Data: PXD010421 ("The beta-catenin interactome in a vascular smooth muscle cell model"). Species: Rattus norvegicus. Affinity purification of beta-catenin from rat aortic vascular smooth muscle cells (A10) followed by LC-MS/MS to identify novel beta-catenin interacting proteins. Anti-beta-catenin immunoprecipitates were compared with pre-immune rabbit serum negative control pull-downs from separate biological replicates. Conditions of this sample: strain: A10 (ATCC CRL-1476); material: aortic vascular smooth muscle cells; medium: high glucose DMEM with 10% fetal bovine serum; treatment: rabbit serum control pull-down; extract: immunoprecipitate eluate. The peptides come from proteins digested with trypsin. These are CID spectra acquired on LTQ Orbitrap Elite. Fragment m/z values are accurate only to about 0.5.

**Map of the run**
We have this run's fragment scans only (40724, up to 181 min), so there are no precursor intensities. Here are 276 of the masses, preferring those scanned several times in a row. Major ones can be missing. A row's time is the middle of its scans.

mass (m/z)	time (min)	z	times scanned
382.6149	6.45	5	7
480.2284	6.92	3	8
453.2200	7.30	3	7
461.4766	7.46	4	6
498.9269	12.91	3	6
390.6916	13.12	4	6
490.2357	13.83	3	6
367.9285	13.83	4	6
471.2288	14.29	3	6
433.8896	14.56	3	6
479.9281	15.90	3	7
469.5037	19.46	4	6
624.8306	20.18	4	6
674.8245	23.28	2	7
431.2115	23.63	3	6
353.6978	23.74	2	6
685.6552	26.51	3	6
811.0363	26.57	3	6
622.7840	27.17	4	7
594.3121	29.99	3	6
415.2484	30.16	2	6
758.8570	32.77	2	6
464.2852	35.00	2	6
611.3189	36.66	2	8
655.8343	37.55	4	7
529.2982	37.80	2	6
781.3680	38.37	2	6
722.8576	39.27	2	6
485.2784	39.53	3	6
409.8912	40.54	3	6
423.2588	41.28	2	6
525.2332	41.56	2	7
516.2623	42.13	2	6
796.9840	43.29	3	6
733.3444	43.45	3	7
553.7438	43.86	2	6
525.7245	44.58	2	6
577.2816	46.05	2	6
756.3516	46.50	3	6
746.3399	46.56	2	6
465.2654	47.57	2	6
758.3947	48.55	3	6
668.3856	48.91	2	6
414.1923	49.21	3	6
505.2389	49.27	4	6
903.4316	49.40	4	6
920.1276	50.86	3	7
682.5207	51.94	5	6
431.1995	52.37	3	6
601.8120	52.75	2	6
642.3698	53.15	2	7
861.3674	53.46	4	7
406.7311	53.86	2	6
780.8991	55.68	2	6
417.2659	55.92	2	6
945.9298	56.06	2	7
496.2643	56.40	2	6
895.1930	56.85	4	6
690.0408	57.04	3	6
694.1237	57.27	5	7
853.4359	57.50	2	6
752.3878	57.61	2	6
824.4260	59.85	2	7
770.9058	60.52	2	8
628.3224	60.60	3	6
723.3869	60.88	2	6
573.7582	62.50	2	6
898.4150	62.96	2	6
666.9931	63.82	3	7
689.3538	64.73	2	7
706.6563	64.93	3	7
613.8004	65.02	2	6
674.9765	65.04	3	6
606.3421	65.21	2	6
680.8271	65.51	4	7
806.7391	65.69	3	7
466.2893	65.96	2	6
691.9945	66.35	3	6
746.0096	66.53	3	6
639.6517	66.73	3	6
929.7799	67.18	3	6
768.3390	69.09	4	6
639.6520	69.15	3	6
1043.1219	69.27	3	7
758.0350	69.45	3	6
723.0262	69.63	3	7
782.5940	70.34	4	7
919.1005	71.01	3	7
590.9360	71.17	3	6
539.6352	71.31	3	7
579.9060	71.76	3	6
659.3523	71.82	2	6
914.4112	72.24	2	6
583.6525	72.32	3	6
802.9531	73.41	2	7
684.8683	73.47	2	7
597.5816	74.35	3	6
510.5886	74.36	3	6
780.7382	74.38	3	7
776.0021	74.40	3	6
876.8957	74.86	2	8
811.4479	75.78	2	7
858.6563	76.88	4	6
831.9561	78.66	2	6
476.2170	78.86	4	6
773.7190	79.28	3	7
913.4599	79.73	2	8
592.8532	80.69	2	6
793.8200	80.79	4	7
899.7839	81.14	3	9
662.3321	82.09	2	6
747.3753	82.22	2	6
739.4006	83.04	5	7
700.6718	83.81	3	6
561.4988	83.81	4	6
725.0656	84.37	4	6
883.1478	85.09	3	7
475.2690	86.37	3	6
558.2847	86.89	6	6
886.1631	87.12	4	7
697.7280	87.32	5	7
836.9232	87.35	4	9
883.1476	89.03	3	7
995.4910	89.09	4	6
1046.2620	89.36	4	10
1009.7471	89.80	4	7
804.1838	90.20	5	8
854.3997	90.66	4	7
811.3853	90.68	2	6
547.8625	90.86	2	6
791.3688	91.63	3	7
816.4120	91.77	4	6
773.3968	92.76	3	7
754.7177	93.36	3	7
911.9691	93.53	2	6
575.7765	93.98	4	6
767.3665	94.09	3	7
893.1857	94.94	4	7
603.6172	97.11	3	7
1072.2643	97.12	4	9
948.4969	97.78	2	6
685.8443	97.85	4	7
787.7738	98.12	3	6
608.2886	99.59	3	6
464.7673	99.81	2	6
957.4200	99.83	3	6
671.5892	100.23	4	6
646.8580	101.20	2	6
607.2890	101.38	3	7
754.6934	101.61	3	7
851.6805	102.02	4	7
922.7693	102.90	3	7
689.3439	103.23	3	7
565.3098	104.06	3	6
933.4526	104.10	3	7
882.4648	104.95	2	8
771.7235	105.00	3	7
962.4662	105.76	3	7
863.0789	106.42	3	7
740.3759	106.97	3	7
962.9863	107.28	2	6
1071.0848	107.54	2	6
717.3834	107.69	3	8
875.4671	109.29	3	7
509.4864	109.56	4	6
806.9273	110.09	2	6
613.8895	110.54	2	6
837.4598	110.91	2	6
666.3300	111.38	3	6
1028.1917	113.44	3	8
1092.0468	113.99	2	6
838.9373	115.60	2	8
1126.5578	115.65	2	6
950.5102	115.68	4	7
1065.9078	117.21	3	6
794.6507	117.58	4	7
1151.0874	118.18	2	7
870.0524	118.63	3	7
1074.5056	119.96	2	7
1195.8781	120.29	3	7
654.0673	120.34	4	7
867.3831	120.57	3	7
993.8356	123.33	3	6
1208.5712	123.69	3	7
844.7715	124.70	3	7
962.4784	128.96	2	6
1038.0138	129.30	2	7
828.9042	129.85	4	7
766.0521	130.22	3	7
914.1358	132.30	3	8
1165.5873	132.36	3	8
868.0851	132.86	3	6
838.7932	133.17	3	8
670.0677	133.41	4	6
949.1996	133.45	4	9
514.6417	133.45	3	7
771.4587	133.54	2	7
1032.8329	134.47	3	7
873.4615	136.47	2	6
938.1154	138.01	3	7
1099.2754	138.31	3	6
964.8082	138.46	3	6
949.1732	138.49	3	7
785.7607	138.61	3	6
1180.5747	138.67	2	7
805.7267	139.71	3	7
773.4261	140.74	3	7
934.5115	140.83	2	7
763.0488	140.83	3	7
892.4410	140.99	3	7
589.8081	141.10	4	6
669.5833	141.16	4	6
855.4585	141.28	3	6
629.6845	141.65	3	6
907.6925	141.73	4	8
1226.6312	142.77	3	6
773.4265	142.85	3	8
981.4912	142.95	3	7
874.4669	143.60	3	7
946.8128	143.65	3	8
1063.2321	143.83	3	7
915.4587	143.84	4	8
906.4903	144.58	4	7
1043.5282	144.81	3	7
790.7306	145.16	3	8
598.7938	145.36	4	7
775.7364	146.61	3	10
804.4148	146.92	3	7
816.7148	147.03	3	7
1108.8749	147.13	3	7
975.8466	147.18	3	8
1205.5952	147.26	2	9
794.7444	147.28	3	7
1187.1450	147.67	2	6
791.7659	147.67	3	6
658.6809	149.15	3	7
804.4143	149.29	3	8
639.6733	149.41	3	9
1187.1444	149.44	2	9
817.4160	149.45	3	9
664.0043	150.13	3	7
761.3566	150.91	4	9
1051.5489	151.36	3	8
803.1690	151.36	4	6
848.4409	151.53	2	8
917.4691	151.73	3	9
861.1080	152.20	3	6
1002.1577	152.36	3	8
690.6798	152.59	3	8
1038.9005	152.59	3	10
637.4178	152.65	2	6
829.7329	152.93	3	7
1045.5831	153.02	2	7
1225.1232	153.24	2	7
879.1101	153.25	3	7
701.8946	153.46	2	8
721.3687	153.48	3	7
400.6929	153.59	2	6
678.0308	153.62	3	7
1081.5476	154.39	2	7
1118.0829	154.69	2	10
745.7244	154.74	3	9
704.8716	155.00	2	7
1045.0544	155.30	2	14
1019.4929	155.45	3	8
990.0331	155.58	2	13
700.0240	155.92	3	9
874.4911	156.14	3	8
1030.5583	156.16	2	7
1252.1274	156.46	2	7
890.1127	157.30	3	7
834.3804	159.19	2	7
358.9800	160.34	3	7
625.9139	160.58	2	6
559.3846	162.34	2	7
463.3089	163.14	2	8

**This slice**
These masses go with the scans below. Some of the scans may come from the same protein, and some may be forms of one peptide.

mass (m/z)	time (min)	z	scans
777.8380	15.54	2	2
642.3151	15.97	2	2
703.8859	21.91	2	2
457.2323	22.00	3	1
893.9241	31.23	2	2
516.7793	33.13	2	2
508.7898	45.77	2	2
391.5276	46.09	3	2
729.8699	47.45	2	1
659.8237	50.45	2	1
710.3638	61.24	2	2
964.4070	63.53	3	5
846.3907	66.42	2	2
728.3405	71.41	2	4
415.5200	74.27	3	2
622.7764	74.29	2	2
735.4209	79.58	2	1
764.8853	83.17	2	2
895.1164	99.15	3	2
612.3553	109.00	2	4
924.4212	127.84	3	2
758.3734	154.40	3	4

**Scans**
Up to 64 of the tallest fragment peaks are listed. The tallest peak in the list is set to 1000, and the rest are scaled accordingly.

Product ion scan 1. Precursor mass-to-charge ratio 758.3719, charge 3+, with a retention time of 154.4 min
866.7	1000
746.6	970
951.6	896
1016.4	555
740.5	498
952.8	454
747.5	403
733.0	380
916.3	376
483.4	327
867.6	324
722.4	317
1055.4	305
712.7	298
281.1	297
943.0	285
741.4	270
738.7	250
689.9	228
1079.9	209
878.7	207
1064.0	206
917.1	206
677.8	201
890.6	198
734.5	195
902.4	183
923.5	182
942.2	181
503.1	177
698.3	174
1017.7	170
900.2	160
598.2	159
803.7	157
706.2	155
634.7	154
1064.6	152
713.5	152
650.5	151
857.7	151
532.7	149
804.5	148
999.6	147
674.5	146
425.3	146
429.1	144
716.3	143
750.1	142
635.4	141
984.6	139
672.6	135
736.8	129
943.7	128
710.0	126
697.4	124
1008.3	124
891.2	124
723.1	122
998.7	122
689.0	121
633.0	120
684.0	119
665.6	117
Ions assigned:
* 650.5 = y(5)
* 878.7 = y(7)
* 722.4 = y(12) 2+
* 866.7 = y(14) 2+
* 916.3 = y(15) 2+
* 951.6 = y(16) 2+
* 1016.4 = y(17) 2+
* 598.2 = b(10) 2+
* 698.3 = b(12) 2+
* 425.3 = b(4)-H2O
Proposed peptide: ELEAVC[Carbamidomethyl]QDVLSLLDNYLIK + a calcium ion in place of two protons (+37.947 Da) (site open) [40%]
Protein: 14-3-3 protein gamma (Ywhag, P61983), if the peptide is right

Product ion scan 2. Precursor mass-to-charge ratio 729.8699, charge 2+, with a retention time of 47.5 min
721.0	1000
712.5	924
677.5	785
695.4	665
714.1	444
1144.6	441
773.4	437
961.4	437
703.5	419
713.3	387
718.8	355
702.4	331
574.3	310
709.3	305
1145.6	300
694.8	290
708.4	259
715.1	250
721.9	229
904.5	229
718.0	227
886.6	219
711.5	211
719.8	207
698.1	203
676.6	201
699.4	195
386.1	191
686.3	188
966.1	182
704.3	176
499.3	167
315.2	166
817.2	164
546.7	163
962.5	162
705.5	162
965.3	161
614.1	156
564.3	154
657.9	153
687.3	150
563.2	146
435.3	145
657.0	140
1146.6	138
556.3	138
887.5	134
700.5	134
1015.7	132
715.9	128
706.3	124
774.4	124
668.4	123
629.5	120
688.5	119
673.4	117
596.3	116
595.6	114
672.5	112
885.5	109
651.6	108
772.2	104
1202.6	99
Ions assigned:
* 574.3 = y(5)
* 702.4 = y(6)
* 773.4 = y(7)
* 886.6 = y(8)
* 1015.7 = y(9)
* 1144.6 = y(10)
* 315.2 = b(2)
* 686.3 = b(5)
* 885.5 = b(7)
* 668.4 = b(5)-H2O
* 556.3 = b(4)-NH3 or y(5)-H2O
* 721.0 = precursor-H2O 2+
* 774.4 = y(7) isotope
* 887.5 = y(8) isotope
* 1145.6 = y(10) isotope
Proposed peptide: WQEELAQSQALR [99%]
Protein: F-box/WD repeat-containing protein 8 (Fbxw8, A0A8L2R0H0)

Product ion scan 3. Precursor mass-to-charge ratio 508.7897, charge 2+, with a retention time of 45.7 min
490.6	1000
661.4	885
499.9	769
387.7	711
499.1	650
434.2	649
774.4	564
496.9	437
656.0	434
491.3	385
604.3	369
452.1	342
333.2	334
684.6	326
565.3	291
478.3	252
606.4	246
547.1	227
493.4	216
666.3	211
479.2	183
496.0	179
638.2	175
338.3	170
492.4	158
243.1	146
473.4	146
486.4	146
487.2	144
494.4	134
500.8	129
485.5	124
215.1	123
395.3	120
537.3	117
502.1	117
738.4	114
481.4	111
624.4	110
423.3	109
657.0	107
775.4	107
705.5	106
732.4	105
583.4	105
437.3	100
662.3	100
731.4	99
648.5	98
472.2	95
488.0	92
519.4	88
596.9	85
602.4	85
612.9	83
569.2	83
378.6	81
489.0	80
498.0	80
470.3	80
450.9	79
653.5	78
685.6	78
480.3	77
Ions assigned:
* 333.2 = y(3)
* 434.2 = y(4)
* 604.3 = y(6)
* 661.4 = y(7)
* 774.4 = y(8)
* 387.7 = y(8) 2+
* 243.1 = b(2)
* 470.3 = b(5)
* 583.4 = b(6)
* 395.3 = b(4)-H2O
* 565.3 = b(6)-H2O
* 215.1 = a(2)
* 499.9 = precursor-H2O 2+
* 662.3 = y(7) isotope
* 775.4 = y(8) isotope
Proposed peptide: EILGGLTGTR [99%]
Protein: Far upstream element binding protein 3 (Fubp3, G3V829)

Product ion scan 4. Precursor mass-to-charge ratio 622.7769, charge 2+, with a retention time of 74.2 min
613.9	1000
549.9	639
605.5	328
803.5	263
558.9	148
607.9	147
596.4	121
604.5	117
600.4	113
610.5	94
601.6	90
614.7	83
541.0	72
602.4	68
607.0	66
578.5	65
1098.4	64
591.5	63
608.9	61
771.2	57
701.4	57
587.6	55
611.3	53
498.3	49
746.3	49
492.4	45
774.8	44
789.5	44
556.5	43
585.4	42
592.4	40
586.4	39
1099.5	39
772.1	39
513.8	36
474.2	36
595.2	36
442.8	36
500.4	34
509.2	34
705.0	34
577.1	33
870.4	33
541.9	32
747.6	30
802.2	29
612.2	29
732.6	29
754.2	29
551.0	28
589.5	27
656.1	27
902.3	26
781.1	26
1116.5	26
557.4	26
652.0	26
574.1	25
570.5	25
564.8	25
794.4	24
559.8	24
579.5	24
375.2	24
Ions assigned: nothing assigned
Proposed peptide: none found

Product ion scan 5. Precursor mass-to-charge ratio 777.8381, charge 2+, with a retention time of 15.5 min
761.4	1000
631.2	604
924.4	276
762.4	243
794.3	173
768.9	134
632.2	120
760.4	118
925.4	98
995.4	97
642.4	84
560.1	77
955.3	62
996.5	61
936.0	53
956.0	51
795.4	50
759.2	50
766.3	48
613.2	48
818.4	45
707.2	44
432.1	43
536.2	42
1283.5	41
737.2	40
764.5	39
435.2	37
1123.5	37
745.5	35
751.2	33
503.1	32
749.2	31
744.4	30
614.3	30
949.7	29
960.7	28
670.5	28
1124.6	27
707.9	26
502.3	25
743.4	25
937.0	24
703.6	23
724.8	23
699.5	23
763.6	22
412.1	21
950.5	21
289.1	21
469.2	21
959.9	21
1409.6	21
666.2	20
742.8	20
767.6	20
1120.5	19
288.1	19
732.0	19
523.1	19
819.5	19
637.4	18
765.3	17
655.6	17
Ions assigned:
* 435.2 = y(3)
* 536.2 = y(4)
* 761.4 = y(6)
* 924.4 = y(7)
* 995.4 = y(8)
* 1123.5 = y(9)
* 1283.5 = y(10)
* 642.4 = y(10) 2+
* 432.1 = b(3)
* 560.1 = b(4)
* 631.2 = b(5)
* 794.3 = b(6)
* 1120.5 = b(9)
* 743.4 = y(6)-H2O
* 744.4 = y(6)-NH3
* 613.2 = b(5)-H2O
* 766.3 = a(6)
* 768.9 = precursor-H2O 2+
* 632.2 = b(5) isotope
* 762.4 = y(6) isotope
* 795.4 = b(6) isotope
* 925.4 = y(7) isotope
* 996.5 = y(8) isotope
* 1124.6 = y(9) isotope
Proposed peptide: [Carbamidomethyl]-VDC[Carbamidomethyl]QAYPQTC[Carbamidomethyl]QK [90%]
Protein: DnaJ homolog subfamily C member 10 (Dnajc10, Q498R3)

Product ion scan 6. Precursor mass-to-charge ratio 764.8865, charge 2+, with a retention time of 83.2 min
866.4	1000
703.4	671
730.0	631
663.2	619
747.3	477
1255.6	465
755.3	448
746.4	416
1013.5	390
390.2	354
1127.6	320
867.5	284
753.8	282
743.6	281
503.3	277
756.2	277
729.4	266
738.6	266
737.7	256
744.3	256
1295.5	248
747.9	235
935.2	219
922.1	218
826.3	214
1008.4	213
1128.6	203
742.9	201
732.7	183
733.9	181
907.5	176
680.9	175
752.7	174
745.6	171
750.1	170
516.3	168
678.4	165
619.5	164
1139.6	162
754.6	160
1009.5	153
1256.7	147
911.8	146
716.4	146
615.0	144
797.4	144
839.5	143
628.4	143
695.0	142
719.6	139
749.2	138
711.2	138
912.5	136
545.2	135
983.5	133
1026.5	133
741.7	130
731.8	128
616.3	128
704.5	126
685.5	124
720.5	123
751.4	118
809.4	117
Ions assigned:
* 390.2 = y(4)
* 503.3 = y(5)
* 616.3 = y(6)
* 703.4 = y(7)
* 866.4 = y(8)
* 1013.5 = y(9)
* 1127.6 = y(10)
* 1255.6 = y(11)
* 628.4 = y(11) 2+
* 516.3 = b(5)
* 663.2 = b(6)
* 826.3 = b(7)
* 1026.5 = b(9)
* 1139.6 = b(10)
* 1295.5 = b(12)
* 1008.4 = b(9)-H2O
* 704.5 = y(7) isotope
* 867.5 = y(8) isotope
* 1009.5 = b(9)-H2O isotope
* 1128.6 = y(10) isotope
* 1256.7 = y(11) isotope
Proposed peptide: GTDQNFYSLLGVSK [99%]
Protein: DnaJ homolog subfamily C member 10 (Dnajc10, Q498R3)

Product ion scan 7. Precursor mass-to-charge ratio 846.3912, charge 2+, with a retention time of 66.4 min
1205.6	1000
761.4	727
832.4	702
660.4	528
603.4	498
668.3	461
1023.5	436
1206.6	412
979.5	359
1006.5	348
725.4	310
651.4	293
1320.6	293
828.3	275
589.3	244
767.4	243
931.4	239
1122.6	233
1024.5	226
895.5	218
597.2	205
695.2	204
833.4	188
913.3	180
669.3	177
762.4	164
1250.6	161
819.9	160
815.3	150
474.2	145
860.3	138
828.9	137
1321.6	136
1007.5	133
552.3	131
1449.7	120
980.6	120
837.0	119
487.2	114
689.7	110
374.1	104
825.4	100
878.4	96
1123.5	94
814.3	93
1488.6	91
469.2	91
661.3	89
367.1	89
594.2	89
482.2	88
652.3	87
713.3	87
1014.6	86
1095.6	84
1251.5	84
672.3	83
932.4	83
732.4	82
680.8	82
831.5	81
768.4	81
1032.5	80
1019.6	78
Ions assigned:
* 474.2 = y(4)
* 589.3 = y(5)
* 660.4 = y(6)
* 761.4 = y(7)
* 832.4 = y(8)
* 979.5 = y(9)
* 1205.6 = y(11)
* 603.4 = y(11) 2+
* 1320.6 = y(12)
* 1449.7 = y(13)
* 725.4 = y(13) 2+
* 487.2 = b(4)
* 713.3 = b(6)
* 860.3 = b(7)
* 931.4 = b(8)
* 1032.5 = b(9)
* 469.2 = b(4)-H2O
* 695.2 = b(6)-H2O
* 661.3 = y(6) isotope
* 762.4 = y(7) isotope
* 833.4 = y(8) isotope
* 932.4 = b(8) isotope
* 980.6 = y(9) isotope
* 1206.6 = y(11) isotope
* 1321.6 = y(12) isotope
Proposed peptide: ELEDPEFATADALDR [99%]
Protein: Spermatogenesis associated, serine-rich 2 (Spats2, A0A8I6ANK6)

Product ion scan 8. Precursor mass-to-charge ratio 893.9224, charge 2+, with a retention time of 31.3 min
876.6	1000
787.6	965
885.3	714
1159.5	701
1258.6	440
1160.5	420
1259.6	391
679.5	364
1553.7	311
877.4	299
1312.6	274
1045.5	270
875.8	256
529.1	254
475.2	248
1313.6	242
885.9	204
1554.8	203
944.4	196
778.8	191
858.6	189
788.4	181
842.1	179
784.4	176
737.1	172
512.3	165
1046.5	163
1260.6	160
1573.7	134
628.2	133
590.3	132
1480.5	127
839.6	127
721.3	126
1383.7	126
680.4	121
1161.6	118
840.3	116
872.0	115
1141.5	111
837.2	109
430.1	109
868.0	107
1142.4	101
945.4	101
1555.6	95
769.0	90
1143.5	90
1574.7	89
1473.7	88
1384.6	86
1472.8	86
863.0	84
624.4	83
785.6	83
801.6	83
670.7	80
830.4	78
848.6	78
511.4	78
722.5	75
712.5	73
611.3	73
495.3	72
Ions assigned:
* 475.2 = y(5)
* 590.3 = y(6)
* 784.4 = y(7)
* 944.4 = y(8)
* 1045.5 = y(9)
* 1159.5 = y(10)
* 1258.6 = y(11)
* 679.5 = y(12) 2+
* 1472.8 = y(13)
* 737.1 = y(13) 2+
* 1573.7 = y(14)
* 787.6 = y(14) 2+
* 430.1 = b(4)
* 529.1 = b(5)
* 628.2 = b(6)
* 1312.6 = b(11)
* 1383.7 = b(12)
* 1553.7 = b(14)
* 1141.5 = y(10)-H2O
* 511.4 = b(5)-H2O
* 512.3 = b(5)-NH3
* 611.3 = b(6)-NH3
* 885.3 = precursor-H2O 2+
* 785.6 = y(7) isotope
* 945.4 = y(8) isotope
* 1046.5 = y(9) isotope
* 1160.5 = y(10) isotope
* 1259.6 = y(11) isotope
* 1313.6 = b(11) isotope
* 1384.6 = b(12) isotope
* 1473.7 = y(13) isotope
* 1554.8 = b(14) isotope
* 1574.7 = y(14) isotope
Proposed peptide: NVTDVVNTC[Carbamidomethyl]H[Carbamidomethyl]DAGISK [85%]
Protein: RNA-splicing ligase RtcB homolog (Rtcb, Q6AYT3)

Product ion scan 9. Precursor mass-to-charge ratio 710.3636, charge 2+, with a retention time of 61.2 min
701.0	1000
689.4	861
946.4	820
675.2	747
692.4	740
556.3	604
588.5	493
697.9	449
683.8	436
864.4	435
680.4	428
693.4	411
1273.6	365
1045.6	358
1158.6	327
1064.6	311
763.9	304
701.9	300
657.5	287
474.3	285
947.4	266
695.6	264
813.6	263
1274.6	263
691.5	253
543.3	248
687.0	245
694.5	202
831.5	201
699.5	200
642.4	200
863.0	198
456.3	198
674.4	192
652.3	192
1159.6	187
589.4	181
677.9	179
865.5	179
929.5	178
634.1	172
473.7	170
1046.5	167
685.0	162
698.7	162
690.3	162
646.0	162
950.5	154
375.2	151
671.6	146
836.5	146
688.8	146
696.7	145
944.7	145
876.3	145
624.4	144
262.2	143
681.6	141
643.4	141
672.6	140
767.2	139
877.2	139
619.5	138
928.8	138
Ions assigned:
* 262.2 = y(2)
* 375.2 = y(3)
* 474.3 = y(4)
* 864.4 = y(7)
* 556.3 = b(4)
* 831.5 = b(6)
* 946.4 = b(7)
* 1045.6 = b(8)
* 1158.6 = b(9)
* 1273.6 = b(10)
* 456.3 = y(4)-H2O
* 701.0 = precursor-H2O 2+
* 865.5 = y(7) isotope
* 947.4 = b(7) isotope
* 1046.5 = b(8) isotope
* 1159.6 = b(9) isotope
* 1274.6 = b(10) isotope
Proposed peptide: [Carbamidomethyl]-RNLDFQDVLDK [40%]; or RNLD[Carbamidomethyl]FQDVLDK [20%]
Protein: RNA-splicing ligase RtcB homolog (Rtcb, Q6AYT3), if the peptide is right

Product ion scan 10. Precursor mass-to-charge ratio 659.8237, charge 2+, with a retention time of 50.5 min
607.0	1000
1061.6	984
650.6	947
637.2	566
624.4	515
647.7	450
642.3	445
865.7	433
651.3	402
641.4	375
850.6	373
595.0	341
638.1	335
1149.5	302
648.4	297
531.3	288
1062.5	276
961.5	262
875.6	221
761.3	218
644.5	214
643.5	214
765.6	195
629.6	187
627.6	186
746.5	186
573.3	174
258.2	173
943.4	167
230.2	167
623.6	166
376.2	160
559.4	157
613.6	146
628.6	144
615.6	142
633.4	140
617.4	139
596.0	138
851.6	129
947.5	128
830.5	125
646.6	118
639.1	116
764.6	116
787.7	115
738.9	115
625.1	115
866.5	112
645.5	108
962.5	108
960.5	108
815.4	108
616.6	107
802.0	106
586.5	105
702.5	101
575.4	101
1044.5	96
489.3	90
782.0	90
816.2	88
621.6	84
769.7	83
Ions assigned:
* 376.2 = y(3)
* 489.3 = y(4)
* 617.4 = y(5)
* 746.5 = y(6)
* 875.6 = y(7)
* 1061.6 = y(8)
* 531.3 = y(8) 2+
* 258.2 = b(2)
* 573.3 = b(4)
* 702.5 = b(5)
* 830.5 = b(6)
* 943.4 = b(7)
* 230.2 = a(2)
* 650.6 = precursor-H2O 2+
* 1062.5 = y(8) isotope
Proposed peptide: [Carbamidomethyl]-SIWEEQINSR [45%]
Protein: DnaJ homolog subfamily C member 10 (Dnajc10, Q498R3), if the peptide is right

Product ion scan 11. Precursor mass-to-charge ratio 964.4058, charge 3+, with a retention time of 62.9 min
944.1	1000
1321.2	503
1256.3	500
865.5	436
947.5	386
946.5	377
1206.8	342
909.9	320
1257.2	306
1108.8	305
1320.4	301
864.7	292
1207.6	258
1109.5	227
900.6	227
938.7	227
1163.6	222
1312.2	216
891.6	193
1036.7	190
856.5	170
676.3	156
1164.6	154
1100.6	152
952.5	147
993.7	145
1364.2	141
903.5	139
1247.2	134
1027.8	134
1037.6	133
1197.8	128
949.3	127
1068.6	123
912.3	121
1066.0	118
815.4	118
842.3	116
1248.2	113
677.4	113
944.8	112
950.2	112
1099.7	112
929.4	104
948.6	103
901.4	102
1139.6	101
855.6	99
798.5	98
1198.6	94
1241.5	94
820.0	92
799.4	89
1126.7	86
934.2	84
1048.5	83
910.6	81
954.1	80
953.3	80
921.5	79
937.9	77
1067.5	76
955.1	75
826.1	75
Ions assigned:
* 676.3 = y(6)
* 1163.6 = y(12)
* 864.7 = b(14) 2+
* 900.6 = b(15) 2+
* 1036.7 = b(18) 2+
* 1108.8 = b(20) 2+
* 1206.8 = b(22) 2+
* 1256.3 = b(23) 2+
* 1320.4 = b(24) 2+
* 815.4 = b(13) 2+ or b(7)-H2O
* 1164.6 = y(12) isotope
Proposed peptide: SDEYNSHDEYTC[Carbamidomethyl]QVAQGSGSPVVQSF [75%]

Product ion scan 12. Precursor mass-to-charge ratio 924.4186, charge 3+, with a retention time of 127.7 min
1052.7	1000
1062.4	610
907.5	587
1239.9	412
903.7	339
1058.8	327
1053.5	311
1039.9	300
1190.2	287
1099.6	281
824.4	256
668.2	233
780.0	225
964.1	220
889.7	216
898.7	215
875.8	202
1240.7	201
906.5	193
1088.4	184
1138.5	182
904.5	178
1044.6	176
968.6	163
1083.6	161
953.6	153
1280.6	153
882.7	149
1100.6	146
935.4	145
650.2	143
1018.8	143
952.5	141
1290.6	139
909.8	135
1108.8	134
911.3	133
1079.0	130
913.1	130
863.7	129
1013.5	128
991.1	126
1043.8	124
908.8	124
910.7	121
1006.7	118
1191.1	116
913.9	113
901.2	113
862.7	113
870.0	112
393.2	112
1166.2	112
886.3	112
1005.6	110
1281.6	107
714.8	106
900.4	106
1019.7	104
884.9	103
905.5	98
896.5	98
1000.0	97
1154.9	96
Ions assigned:
* 393.2 = y(3)
* 824.4 = y(7)
* 952.5 = y(8)
* 1099.6 = y(9)
* 1052.7 = y(18) 2+
* 1088.4 = y(19) 2+
* 668.2 = b(6)
* 935.4 = b(9)
* 1190.2 = b(21) 2+
* 1239.9 = b(22) 2+
* 650.2 = b(6)-H2O
* 1100.6 = y(9) isotope
Proposed peptide: FDC[Carbamidomethyl]SSAPGIC[Carbamidomethyl]SDLYVFQSC[Carbamidomethyl]LAVFK [90%]
Protein: DnaJ homolog subfamily C member 10 (Dnajc10, Q498R3)

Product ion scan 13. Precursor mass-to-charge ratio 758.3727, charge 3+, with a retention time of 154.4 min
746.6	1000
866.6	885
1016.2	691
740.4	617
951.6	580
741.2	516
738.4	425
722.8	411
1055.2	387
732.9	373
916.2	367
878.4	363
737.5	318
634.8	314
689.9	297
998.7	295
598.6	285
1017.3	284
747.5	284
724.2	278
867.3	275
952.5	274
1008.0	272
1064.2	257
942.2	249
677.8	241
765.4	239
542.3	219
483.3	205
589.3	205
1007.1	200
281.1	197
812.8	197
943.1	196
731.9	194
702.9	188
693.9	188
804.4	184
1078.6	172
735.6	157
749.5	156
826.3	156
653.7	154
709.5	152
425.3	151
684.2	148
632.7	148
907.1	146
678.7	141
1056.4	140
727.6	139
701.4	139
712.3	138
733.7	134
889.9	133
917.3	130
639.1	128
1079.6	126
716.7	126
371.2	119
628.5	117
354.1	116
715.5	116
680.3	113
Ions assigned:
* 765.4 = y(6)
* 878.4 = y(7)
* 1078.6 = y(9)
* 722.8 = y(12) 2+
* 866.6 = y(14) 2+
* 916.2 = y(15) 2+
* 951.6 = y(16) 2+
* 1016.2 = y(17) 2+
* 542.3 = b(5)
* 354.1 = b(3)-H2O
* 425.3 = b(4)-H2O
* 684.2 = b(6)-H2O
* 1055.2 = b(18)-H2O 2+
* 1079.6 = y(9) isotope
Proposed peptide: ELEAVC[Carbamidomethyl]QDVLSLLDNYLIK + a calcium ion in place of two protons (+37.947 Da) (site open) [40%]
Protein: 14-3-3 protein gamma (Ywhag, P61983), if the peptide is right

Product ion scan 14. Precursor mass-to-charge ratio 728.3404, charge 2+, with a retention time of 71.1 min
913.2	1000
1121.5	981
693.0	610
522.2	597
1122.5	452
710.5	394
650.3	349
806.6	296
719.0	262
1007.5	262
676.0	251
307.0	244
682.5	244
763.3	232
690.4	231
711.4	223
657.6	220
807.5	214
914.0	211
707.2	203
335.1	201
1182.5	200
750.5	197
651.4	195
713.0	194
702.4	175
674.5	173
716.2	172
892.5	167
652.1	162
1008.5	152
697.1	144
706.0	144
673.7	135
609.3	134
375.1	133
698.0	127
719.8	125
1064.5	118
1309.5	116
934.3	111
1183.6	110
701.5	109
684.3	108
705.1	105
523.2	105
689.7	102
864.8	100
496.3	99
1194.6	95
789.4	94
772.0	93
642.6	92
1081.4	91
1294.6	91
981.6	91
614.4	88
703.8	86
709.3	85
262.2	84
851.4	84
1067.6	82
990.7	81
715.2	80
Ions assigned:
* 262.2 = y(2)
* 375.1 = y(3)
* 522.2 = y(4)
* 650.3 = y(5)
* 763.3 = y(6)
* 892.5 = y(7)
* 1007.5 = y(8)
* 1121.5 = y(9)
* 335.1 = b(2)
* 934.3 = b(7)
* 1081.4 = b(8)
* 1194.6 = b(9)
* 1309.5 = b(10)
* 307.0 = a(2)
* 523.2 = y(4) isotope
* 651.4 = y(5) isotope
* 1008.5 = y(8) isotope
* 1122.5 = y(9) isotope
Proposed peptide: [Carbamidomethyl]-NYNDELQFLDK [85%]
Protein: RNA-splicing ligase RtcB homolog (Rtcb, Q6AYT3)

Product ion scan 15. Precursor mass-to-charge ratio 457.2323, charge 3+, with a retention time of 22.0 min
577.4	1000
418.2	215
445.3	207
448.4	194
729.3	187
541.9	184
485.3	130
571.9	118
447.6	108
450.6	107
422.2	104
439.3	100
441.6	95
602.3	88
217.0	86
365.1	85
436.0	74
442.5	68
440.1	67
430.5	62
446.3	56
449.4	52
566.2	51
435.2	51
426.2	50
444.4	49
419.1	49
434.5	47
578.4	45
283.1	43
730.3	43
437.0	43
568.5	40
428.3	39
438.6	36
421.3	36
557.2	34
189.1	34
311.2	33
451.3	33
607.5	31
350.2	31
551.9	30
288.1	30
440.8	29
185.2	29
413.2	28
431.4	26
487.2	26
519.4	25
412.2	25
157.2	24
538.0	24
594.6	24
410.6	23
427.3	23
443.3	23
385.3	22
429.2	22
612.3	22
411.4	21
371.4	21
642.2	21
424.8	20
Ions assigned:
* 485.3 = y(9) 2+
* 541.9 = y(10) 2+
* 577.4 = y(11) 2+
* 217.0 = b(2)
* 288.1 = b(3)
* 441.6 = b(9)-H2O 2+
* 189.1 = a(2)
Proposed peptide: SEALNNAISHTGR [99%]
Protein: Sorting nexin (Snx33, A6J4R8)

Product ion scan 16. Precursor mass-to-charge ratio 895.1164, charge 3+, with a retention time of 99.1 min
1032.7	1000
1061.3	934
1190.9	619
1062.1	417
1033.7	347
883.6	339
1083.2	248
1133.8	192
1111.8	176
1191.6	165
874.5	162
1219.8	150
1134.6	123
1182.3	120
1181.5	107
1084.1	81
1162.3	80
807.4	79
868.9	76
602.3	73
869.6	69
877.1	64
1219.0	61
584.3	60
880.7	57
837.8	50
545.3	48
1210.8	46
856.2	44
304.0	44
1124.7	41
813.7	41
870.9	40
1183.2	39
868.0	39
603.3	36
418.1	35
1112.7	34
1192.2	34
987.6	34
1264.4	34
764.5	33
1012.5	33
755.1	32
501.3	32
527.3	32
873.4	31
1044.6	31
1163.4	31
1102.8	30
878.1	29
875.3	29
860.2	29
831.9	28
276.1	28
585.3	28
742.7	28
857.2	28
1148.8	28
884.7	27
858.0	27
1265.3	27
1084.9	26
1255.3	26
Ions assigned: nothing assigned
Proposed peptide: no confident match

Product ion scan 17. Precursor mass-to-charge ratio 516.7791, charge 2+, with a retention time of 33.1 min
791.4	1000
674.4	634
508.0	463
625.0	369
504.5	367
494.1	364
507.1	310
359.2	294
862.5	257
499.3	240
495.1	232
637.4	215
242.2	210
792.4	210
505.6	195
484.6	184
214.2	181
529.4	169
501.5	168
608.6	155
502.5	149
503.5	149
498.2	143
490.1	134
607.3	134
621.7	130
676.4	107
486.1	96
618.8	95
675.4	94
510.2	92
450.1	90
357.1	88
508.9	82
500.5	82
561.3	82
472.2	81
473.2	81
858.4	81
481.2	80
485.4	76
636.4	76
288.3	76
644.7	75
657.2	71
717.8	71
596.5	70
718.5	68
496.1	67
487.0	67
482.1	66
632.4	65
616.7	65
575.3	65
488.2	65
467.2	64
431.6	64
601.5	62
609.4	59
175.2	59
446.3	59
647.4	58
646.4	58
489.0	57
Ions assigned:
* 175.2 = y(1)
* 288.3 = y(2)
* 359.2 = y(3)
* 529.4 = y(5)
* 676.4 = y(6)
* 791.4 = y(7)
* 862.5 = y(8)
* 242.2 = b(2)
* 357.1 = b(3)
* 561.3 = b(5)
* 674.4 = b(6)
* 858.4 = b(8)
* 214.2 = a(2)
* 646.4 = a(6)
* 508.0 = precursor-H2O 2+
* 675.4 = b(6) isotope
* 792.4 = y(7) isotope
Proposed peptide: [Carbamidomethyl]-LADM[Oxidation]GIAIR [85%]
Protein: RNA-splicing ligase RtcB homolog (Rtcb, Q6AYT3)

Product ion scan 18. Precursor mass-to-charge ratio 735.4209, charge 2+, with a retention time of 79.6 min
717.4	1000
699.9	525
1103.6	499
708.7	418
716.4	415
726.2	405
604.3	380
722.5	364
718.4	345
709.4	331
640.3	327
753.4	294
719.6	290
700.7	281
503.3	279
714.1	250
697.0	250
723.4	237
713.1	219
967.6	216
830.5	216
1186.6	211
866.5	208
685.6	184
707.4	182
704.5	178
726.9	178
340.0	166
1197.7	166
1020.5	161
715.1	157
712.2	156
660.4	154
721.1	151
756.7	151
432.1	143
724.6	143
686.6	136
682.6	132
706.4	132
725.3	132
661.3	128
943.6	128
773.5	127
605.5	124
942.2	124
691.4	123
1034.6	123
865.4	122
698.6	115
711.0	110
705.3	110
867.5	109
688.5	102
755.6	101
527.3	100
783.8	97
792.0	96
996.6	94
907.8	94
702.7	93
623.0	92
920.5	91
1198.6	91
Ions assigned:
* 432.1 = y(3)
* 503.3 = y(4)
* 604.3 = y(5)
* 717.4 = y(6)
* 830.5 = y(7)
* 943.6 = y(8)
* 1186.6 = y(10)
* 527.3 = b(4)
* 640.3 = b(5)
* 753.4 = b(6)
* 866.5 = b(7)
* 967.6 = b(8)
* 1020.5 = b(9)-H2O
* 726.2 = precursor-H2O 2+
* 605.5 = y(5) isotope
* 718.4 = y(6) isotope
* 867.5 = b(7) isotope
Proposed peptide: [Carbamidomethyl]-IINELILTAQER [70%]
Protein: Far upstream element binding protein 3 (Fubp3, G3V829), if the peptide is right

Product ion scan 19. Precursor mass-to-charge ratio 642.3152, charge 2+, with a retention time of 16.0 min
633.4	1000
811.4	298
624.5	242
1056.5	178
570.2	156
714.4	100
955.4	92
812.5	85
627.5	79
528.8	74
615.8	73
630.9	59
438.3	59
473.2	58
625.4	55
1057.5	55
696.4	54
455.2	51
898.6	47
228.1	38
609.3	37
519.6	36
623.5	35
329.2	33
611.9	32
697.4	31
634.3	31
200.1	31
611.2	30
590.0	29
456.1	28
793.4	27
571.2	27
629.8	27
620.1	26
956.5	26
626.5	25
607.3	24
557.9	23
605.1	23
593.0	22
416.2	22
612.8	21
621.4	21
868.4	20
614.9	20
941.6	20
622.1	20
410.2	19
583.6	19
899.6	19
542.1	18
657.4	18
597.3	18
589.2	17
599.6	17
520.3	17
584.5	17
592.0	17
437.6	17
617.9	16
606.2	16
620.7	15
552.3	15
Ions assigned:
* 416.2 = y(4)
* 955.4 = y(11)
* 1056.5 = y(12)
* 528.8 = y(12) 2+
* 228.1 = b(2)
* 329.2 = b(3)
* 868.4 = b(10)
* 609.3 = b(7)-H2O
* 200.1 = a(2)
* 570.2 = y(6) or b(6)
* 714.4 = y(8) or b(8)
* 811.4 = y(9) or b(9)
* 633.4 = precursor-H2O 2+
* 956.5 = y(11) isotope
* 1057.5 = y(12) isotope
Proposed peptide: [Carbamidomethyl]-GLTGSPGSPGPDGK [70%]
Protein: Collagen alpha-1(I) chain (Col1a1, P02454), if the peptide is right

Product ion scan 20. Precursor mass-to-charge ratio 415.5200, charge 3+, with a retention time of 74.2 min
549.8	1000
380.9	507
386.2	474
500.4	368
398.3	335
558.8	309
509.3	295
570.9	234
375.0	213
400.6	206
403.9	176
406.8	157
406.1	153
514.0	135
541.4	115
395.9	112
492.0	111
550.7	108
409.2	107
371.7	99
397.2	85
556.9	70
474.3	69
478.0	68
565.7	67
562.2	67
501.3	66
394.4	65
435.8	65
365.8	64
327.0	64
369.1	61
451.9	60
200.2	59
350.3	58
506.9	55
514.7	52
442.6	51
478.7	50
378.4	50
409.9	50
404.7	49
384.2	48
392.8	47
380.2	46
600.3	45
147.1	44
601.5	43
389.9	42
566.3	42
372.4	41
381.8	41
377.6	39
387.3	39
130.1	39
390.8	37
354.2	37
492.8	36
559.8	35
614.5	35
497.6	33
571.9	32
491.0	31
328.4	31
Ions assigned:
* 375.0 = y(3)
* 509.3 = y(8) 2+
* 380.9 = b(3)
* 386.2 = b(6) 2+
* 492.0 = b(8) 2+
* 549.8 = b(9) 2+
* 381.8 = b(3) isotope
Proposed peptide: NLDFQDVLDK and a calcium ion in place of two protons (+37.947 Da), position not fixed by the fragments [90%]
Protein: RNA-splicing ligase RtcB homolog (Rtcb, Q6AYT3)

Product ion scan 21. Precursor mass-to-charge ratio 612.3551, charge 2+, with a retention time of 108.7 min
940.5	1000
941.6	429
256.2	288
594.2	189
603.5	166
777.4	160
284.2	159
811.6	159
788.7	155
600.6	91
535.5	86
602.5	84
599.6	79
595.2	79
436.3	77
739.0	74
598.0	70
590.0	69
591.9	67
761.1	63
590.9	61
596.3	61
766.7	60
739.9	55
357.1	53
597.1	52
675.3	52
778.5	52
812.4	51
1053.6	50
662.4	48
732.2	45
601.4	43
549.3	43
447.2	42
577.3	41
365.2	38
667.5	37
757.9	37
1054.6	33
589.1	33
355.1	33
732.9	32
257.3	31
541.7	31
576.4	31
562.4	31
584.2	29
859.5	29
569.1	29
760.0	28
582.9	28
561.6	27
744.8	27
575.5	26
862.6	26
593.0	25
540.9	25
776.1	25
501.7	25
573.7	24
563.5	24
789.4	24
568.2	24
Ions assigned:
* 365.2 = y(3)
* 436.3 = y(4)
* 549.3 = y(5)
* 662.4 = y(6)
* 777.4 = y(7)
* 940.5 = y(8)
* 1053.6 = y(9)
* 284.2 = b(2)
* 447.2 = b(3)
* 562.4 = b(4)
* 675.3 = b(5)
* 859.5 = b(7)
* 256.2 = a(2)
* 603.5 = precursor-H2O 2+
* 778.5 = y(7) isotope
* 941.6 = y(8) isotope
* 1054.6 = y(9) isotope
Proposed peptide: [Carbamidomethyl]-ILYDILAFAK [85%]
Protein: DnaJ homolog subfamily C member 10 (Dnajc10, Q498R3)

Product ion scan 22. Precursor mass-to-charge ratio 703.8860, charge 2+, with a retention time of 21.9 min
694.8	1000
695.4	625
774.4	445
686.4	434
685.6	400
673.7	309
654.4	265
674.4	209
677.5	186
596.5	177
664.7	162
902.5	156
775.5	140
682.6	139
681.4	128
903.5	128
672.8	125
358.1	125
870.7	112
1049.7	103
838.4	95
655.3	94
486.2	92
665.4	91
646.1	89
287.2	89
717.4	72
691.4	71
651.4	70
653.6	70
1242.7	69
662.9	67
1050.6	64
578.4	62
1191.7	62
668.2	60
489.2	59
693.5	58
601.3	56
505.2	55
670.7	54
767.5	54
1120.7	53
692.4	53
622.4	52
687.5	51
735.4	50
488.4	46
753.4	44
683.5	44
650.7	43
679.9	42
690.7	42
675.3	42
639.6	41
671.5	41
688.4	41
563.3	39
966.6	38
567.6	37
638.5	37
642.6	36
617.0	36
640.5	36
Ions assigned:
* 578.4 = y(6)
* 677.5 = y(7)
* 774.4 = y(8)
* 902.5 = y(9)
* 1049.7 = y(10)
* 1120.7 = y(11)
* 1191.7 = y(12)
* 596.5 = y(12) 2+
* 287.2 = b(3)
* 358.1 = b(4)
* 505.2 = b(5)
* 1242.7 = b(13)-H2O
* 694.8 = precursor-H2O 2+
* 775.5 = y(8) isotope
* 1050.6 = y(10) isotope
Proposed peptide: [Carbamidomethyl]-SAAAFKPVGSTSVK [70%]
Protein: PDZ and LIM domain protein 5 (Pdlim5, Q62920), if the peptide is right

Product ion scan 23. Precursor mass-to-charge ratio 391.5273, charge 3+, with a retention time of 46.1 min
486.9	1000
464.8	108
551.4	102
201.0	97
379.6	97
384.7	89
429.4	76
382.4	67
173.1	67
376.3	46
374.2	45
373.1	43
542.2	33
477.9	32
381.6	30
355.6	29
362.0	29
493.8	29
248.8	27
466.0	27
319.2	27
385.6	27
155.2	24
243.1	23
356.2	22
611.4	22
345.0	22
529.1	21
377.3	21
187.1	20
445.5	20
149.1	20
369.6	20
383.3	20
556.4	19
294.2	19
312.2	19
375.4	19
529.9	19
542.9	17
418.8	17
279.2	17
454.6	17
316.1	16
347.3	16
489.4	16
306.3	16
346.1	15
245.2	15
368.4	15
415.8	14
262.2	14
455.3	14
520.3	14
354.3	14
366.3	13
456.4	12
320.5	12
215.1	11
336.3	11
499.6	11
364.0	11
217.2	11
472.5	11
Ions assigned:
* 611.4 = y(5)
* 429.4 = y(7) 2+
* 486.9 = y(8) 2+
* 551.4 = y(9) 2+
* 201.0 = b(2)
* 173.1 = a(2)
Proposed peptide: AEDFVDALHR [99%]
Protein: Far upstream element binding protein 3 (Fubp3, G3V829)

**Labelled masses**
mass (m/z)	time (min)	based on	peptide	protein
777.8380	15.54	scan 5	[Carbamidomethyl]-VDC[Carbamidomethyl]QAYPQTC[Carbamidomethyl]QK	Dnajc10
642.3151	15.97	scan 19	[Carbamidomethyl]-GLTGSPGSPGPDGK (uncertain)	Col1a1, if the peptide is right
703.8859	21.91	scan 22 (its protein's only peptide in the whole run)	[Carbamidomethyl]-SAAAFKPVGSTSVK (uncertain)	Pdlim5, if the peptide is right (rests on one peptide)
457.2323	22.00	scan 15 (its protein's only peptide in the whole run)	SEALNNAISHTGR	Snx33 (rests on one peptide)
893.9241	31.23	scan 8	NVTDVVNTC[Carbamidomethyl]H[Carbamidomethyl]DAGISK	Rtcb
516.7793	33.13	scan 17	[Carbamidomethyl]-LADM[Oxidation]GIAIR	Rtcb
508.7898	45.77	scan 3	EILGGLTGTR	Fubp3
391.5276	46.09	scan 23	AEDFVDALHR	Fubp3
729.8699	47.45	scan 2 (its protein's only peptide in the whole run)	WQEELAQSQALR	Fbxw8 (rests on one peptide)
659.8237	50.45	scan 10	[Carbamidomethyl]-SIWEEQINSR (only a guess)	Dnajc10, if the peptide is right
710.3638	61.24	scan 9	[Carbamidomethyl]-RNLDFQDVLDK (only a guess)	Rtcb, if the peptide is right
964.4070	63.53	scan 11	SDEYNSHDEYTC[Carbamidomethyl]QVAQGSGSPVVQSF (uncertain)	-
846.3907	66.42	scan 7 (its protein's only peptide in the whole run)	ELEDPEFATADALDR	Spats2 (rests on one peptide)
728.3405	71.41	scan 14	[Carbamidomethyl]-NYNDELQFLDK	Rtcb
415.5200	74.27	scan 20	NLDFQDVLDK with a calcium ion in place of two protons (+37.947 Da); the site is not settled	Rtcb
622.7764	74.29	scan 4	unknown	-
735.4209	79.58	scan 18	[Carbamidomethyl]-IINELILTAQER (uncertain)	Fubp3, if the peptide is right
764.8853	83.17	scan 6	GTDQNFYSLLGVSK	Dnajc10
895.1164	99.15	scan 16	unknown	-
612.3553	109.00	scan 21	[Carbamidomethyl]-ILYDILAFAK	Dnajc10
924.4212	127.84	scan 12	FDC[Carbamidomethyl]SSAPGIC[Carbamidomethyl]SDLYVFQSC[Carbamidomethyl]LAVFK	Dnajc10
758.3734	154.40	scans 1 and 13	ELEAVC[Carbamidomethyl]QDVLSLLDNYLIK plus a calcium ion in place of two protons (+37.947 Da), site not determined (only a guess)	Ywhag, if the peptide is right

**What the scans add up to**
- Scans 3 and 23: 2 peptides of Far upstream element binding protein 3 (Fubp3, G3V829). These scans cover residues 16-25 and 328-337 of its 575 residues. Scan 18 may belong here too.
- Scans 5, 6, 12 and 21: 4 peptides of DnaJ homolog subfamily C member 10 (Dnajc10, Q498R3). These scans cover residues 31-44, 401-424, 439-448 and 726-737 of its 793 residues. Scan 10 may belong here too.
- Scans 8, 14, 17 and 20: 4 peptides of RNA-splicing ligase RtcB homolog (Rtcb, Q6AYT3). These scans cover residues 4-14, 442-460 and 477-492 of its 505 residues. Scan 9 may belong here too.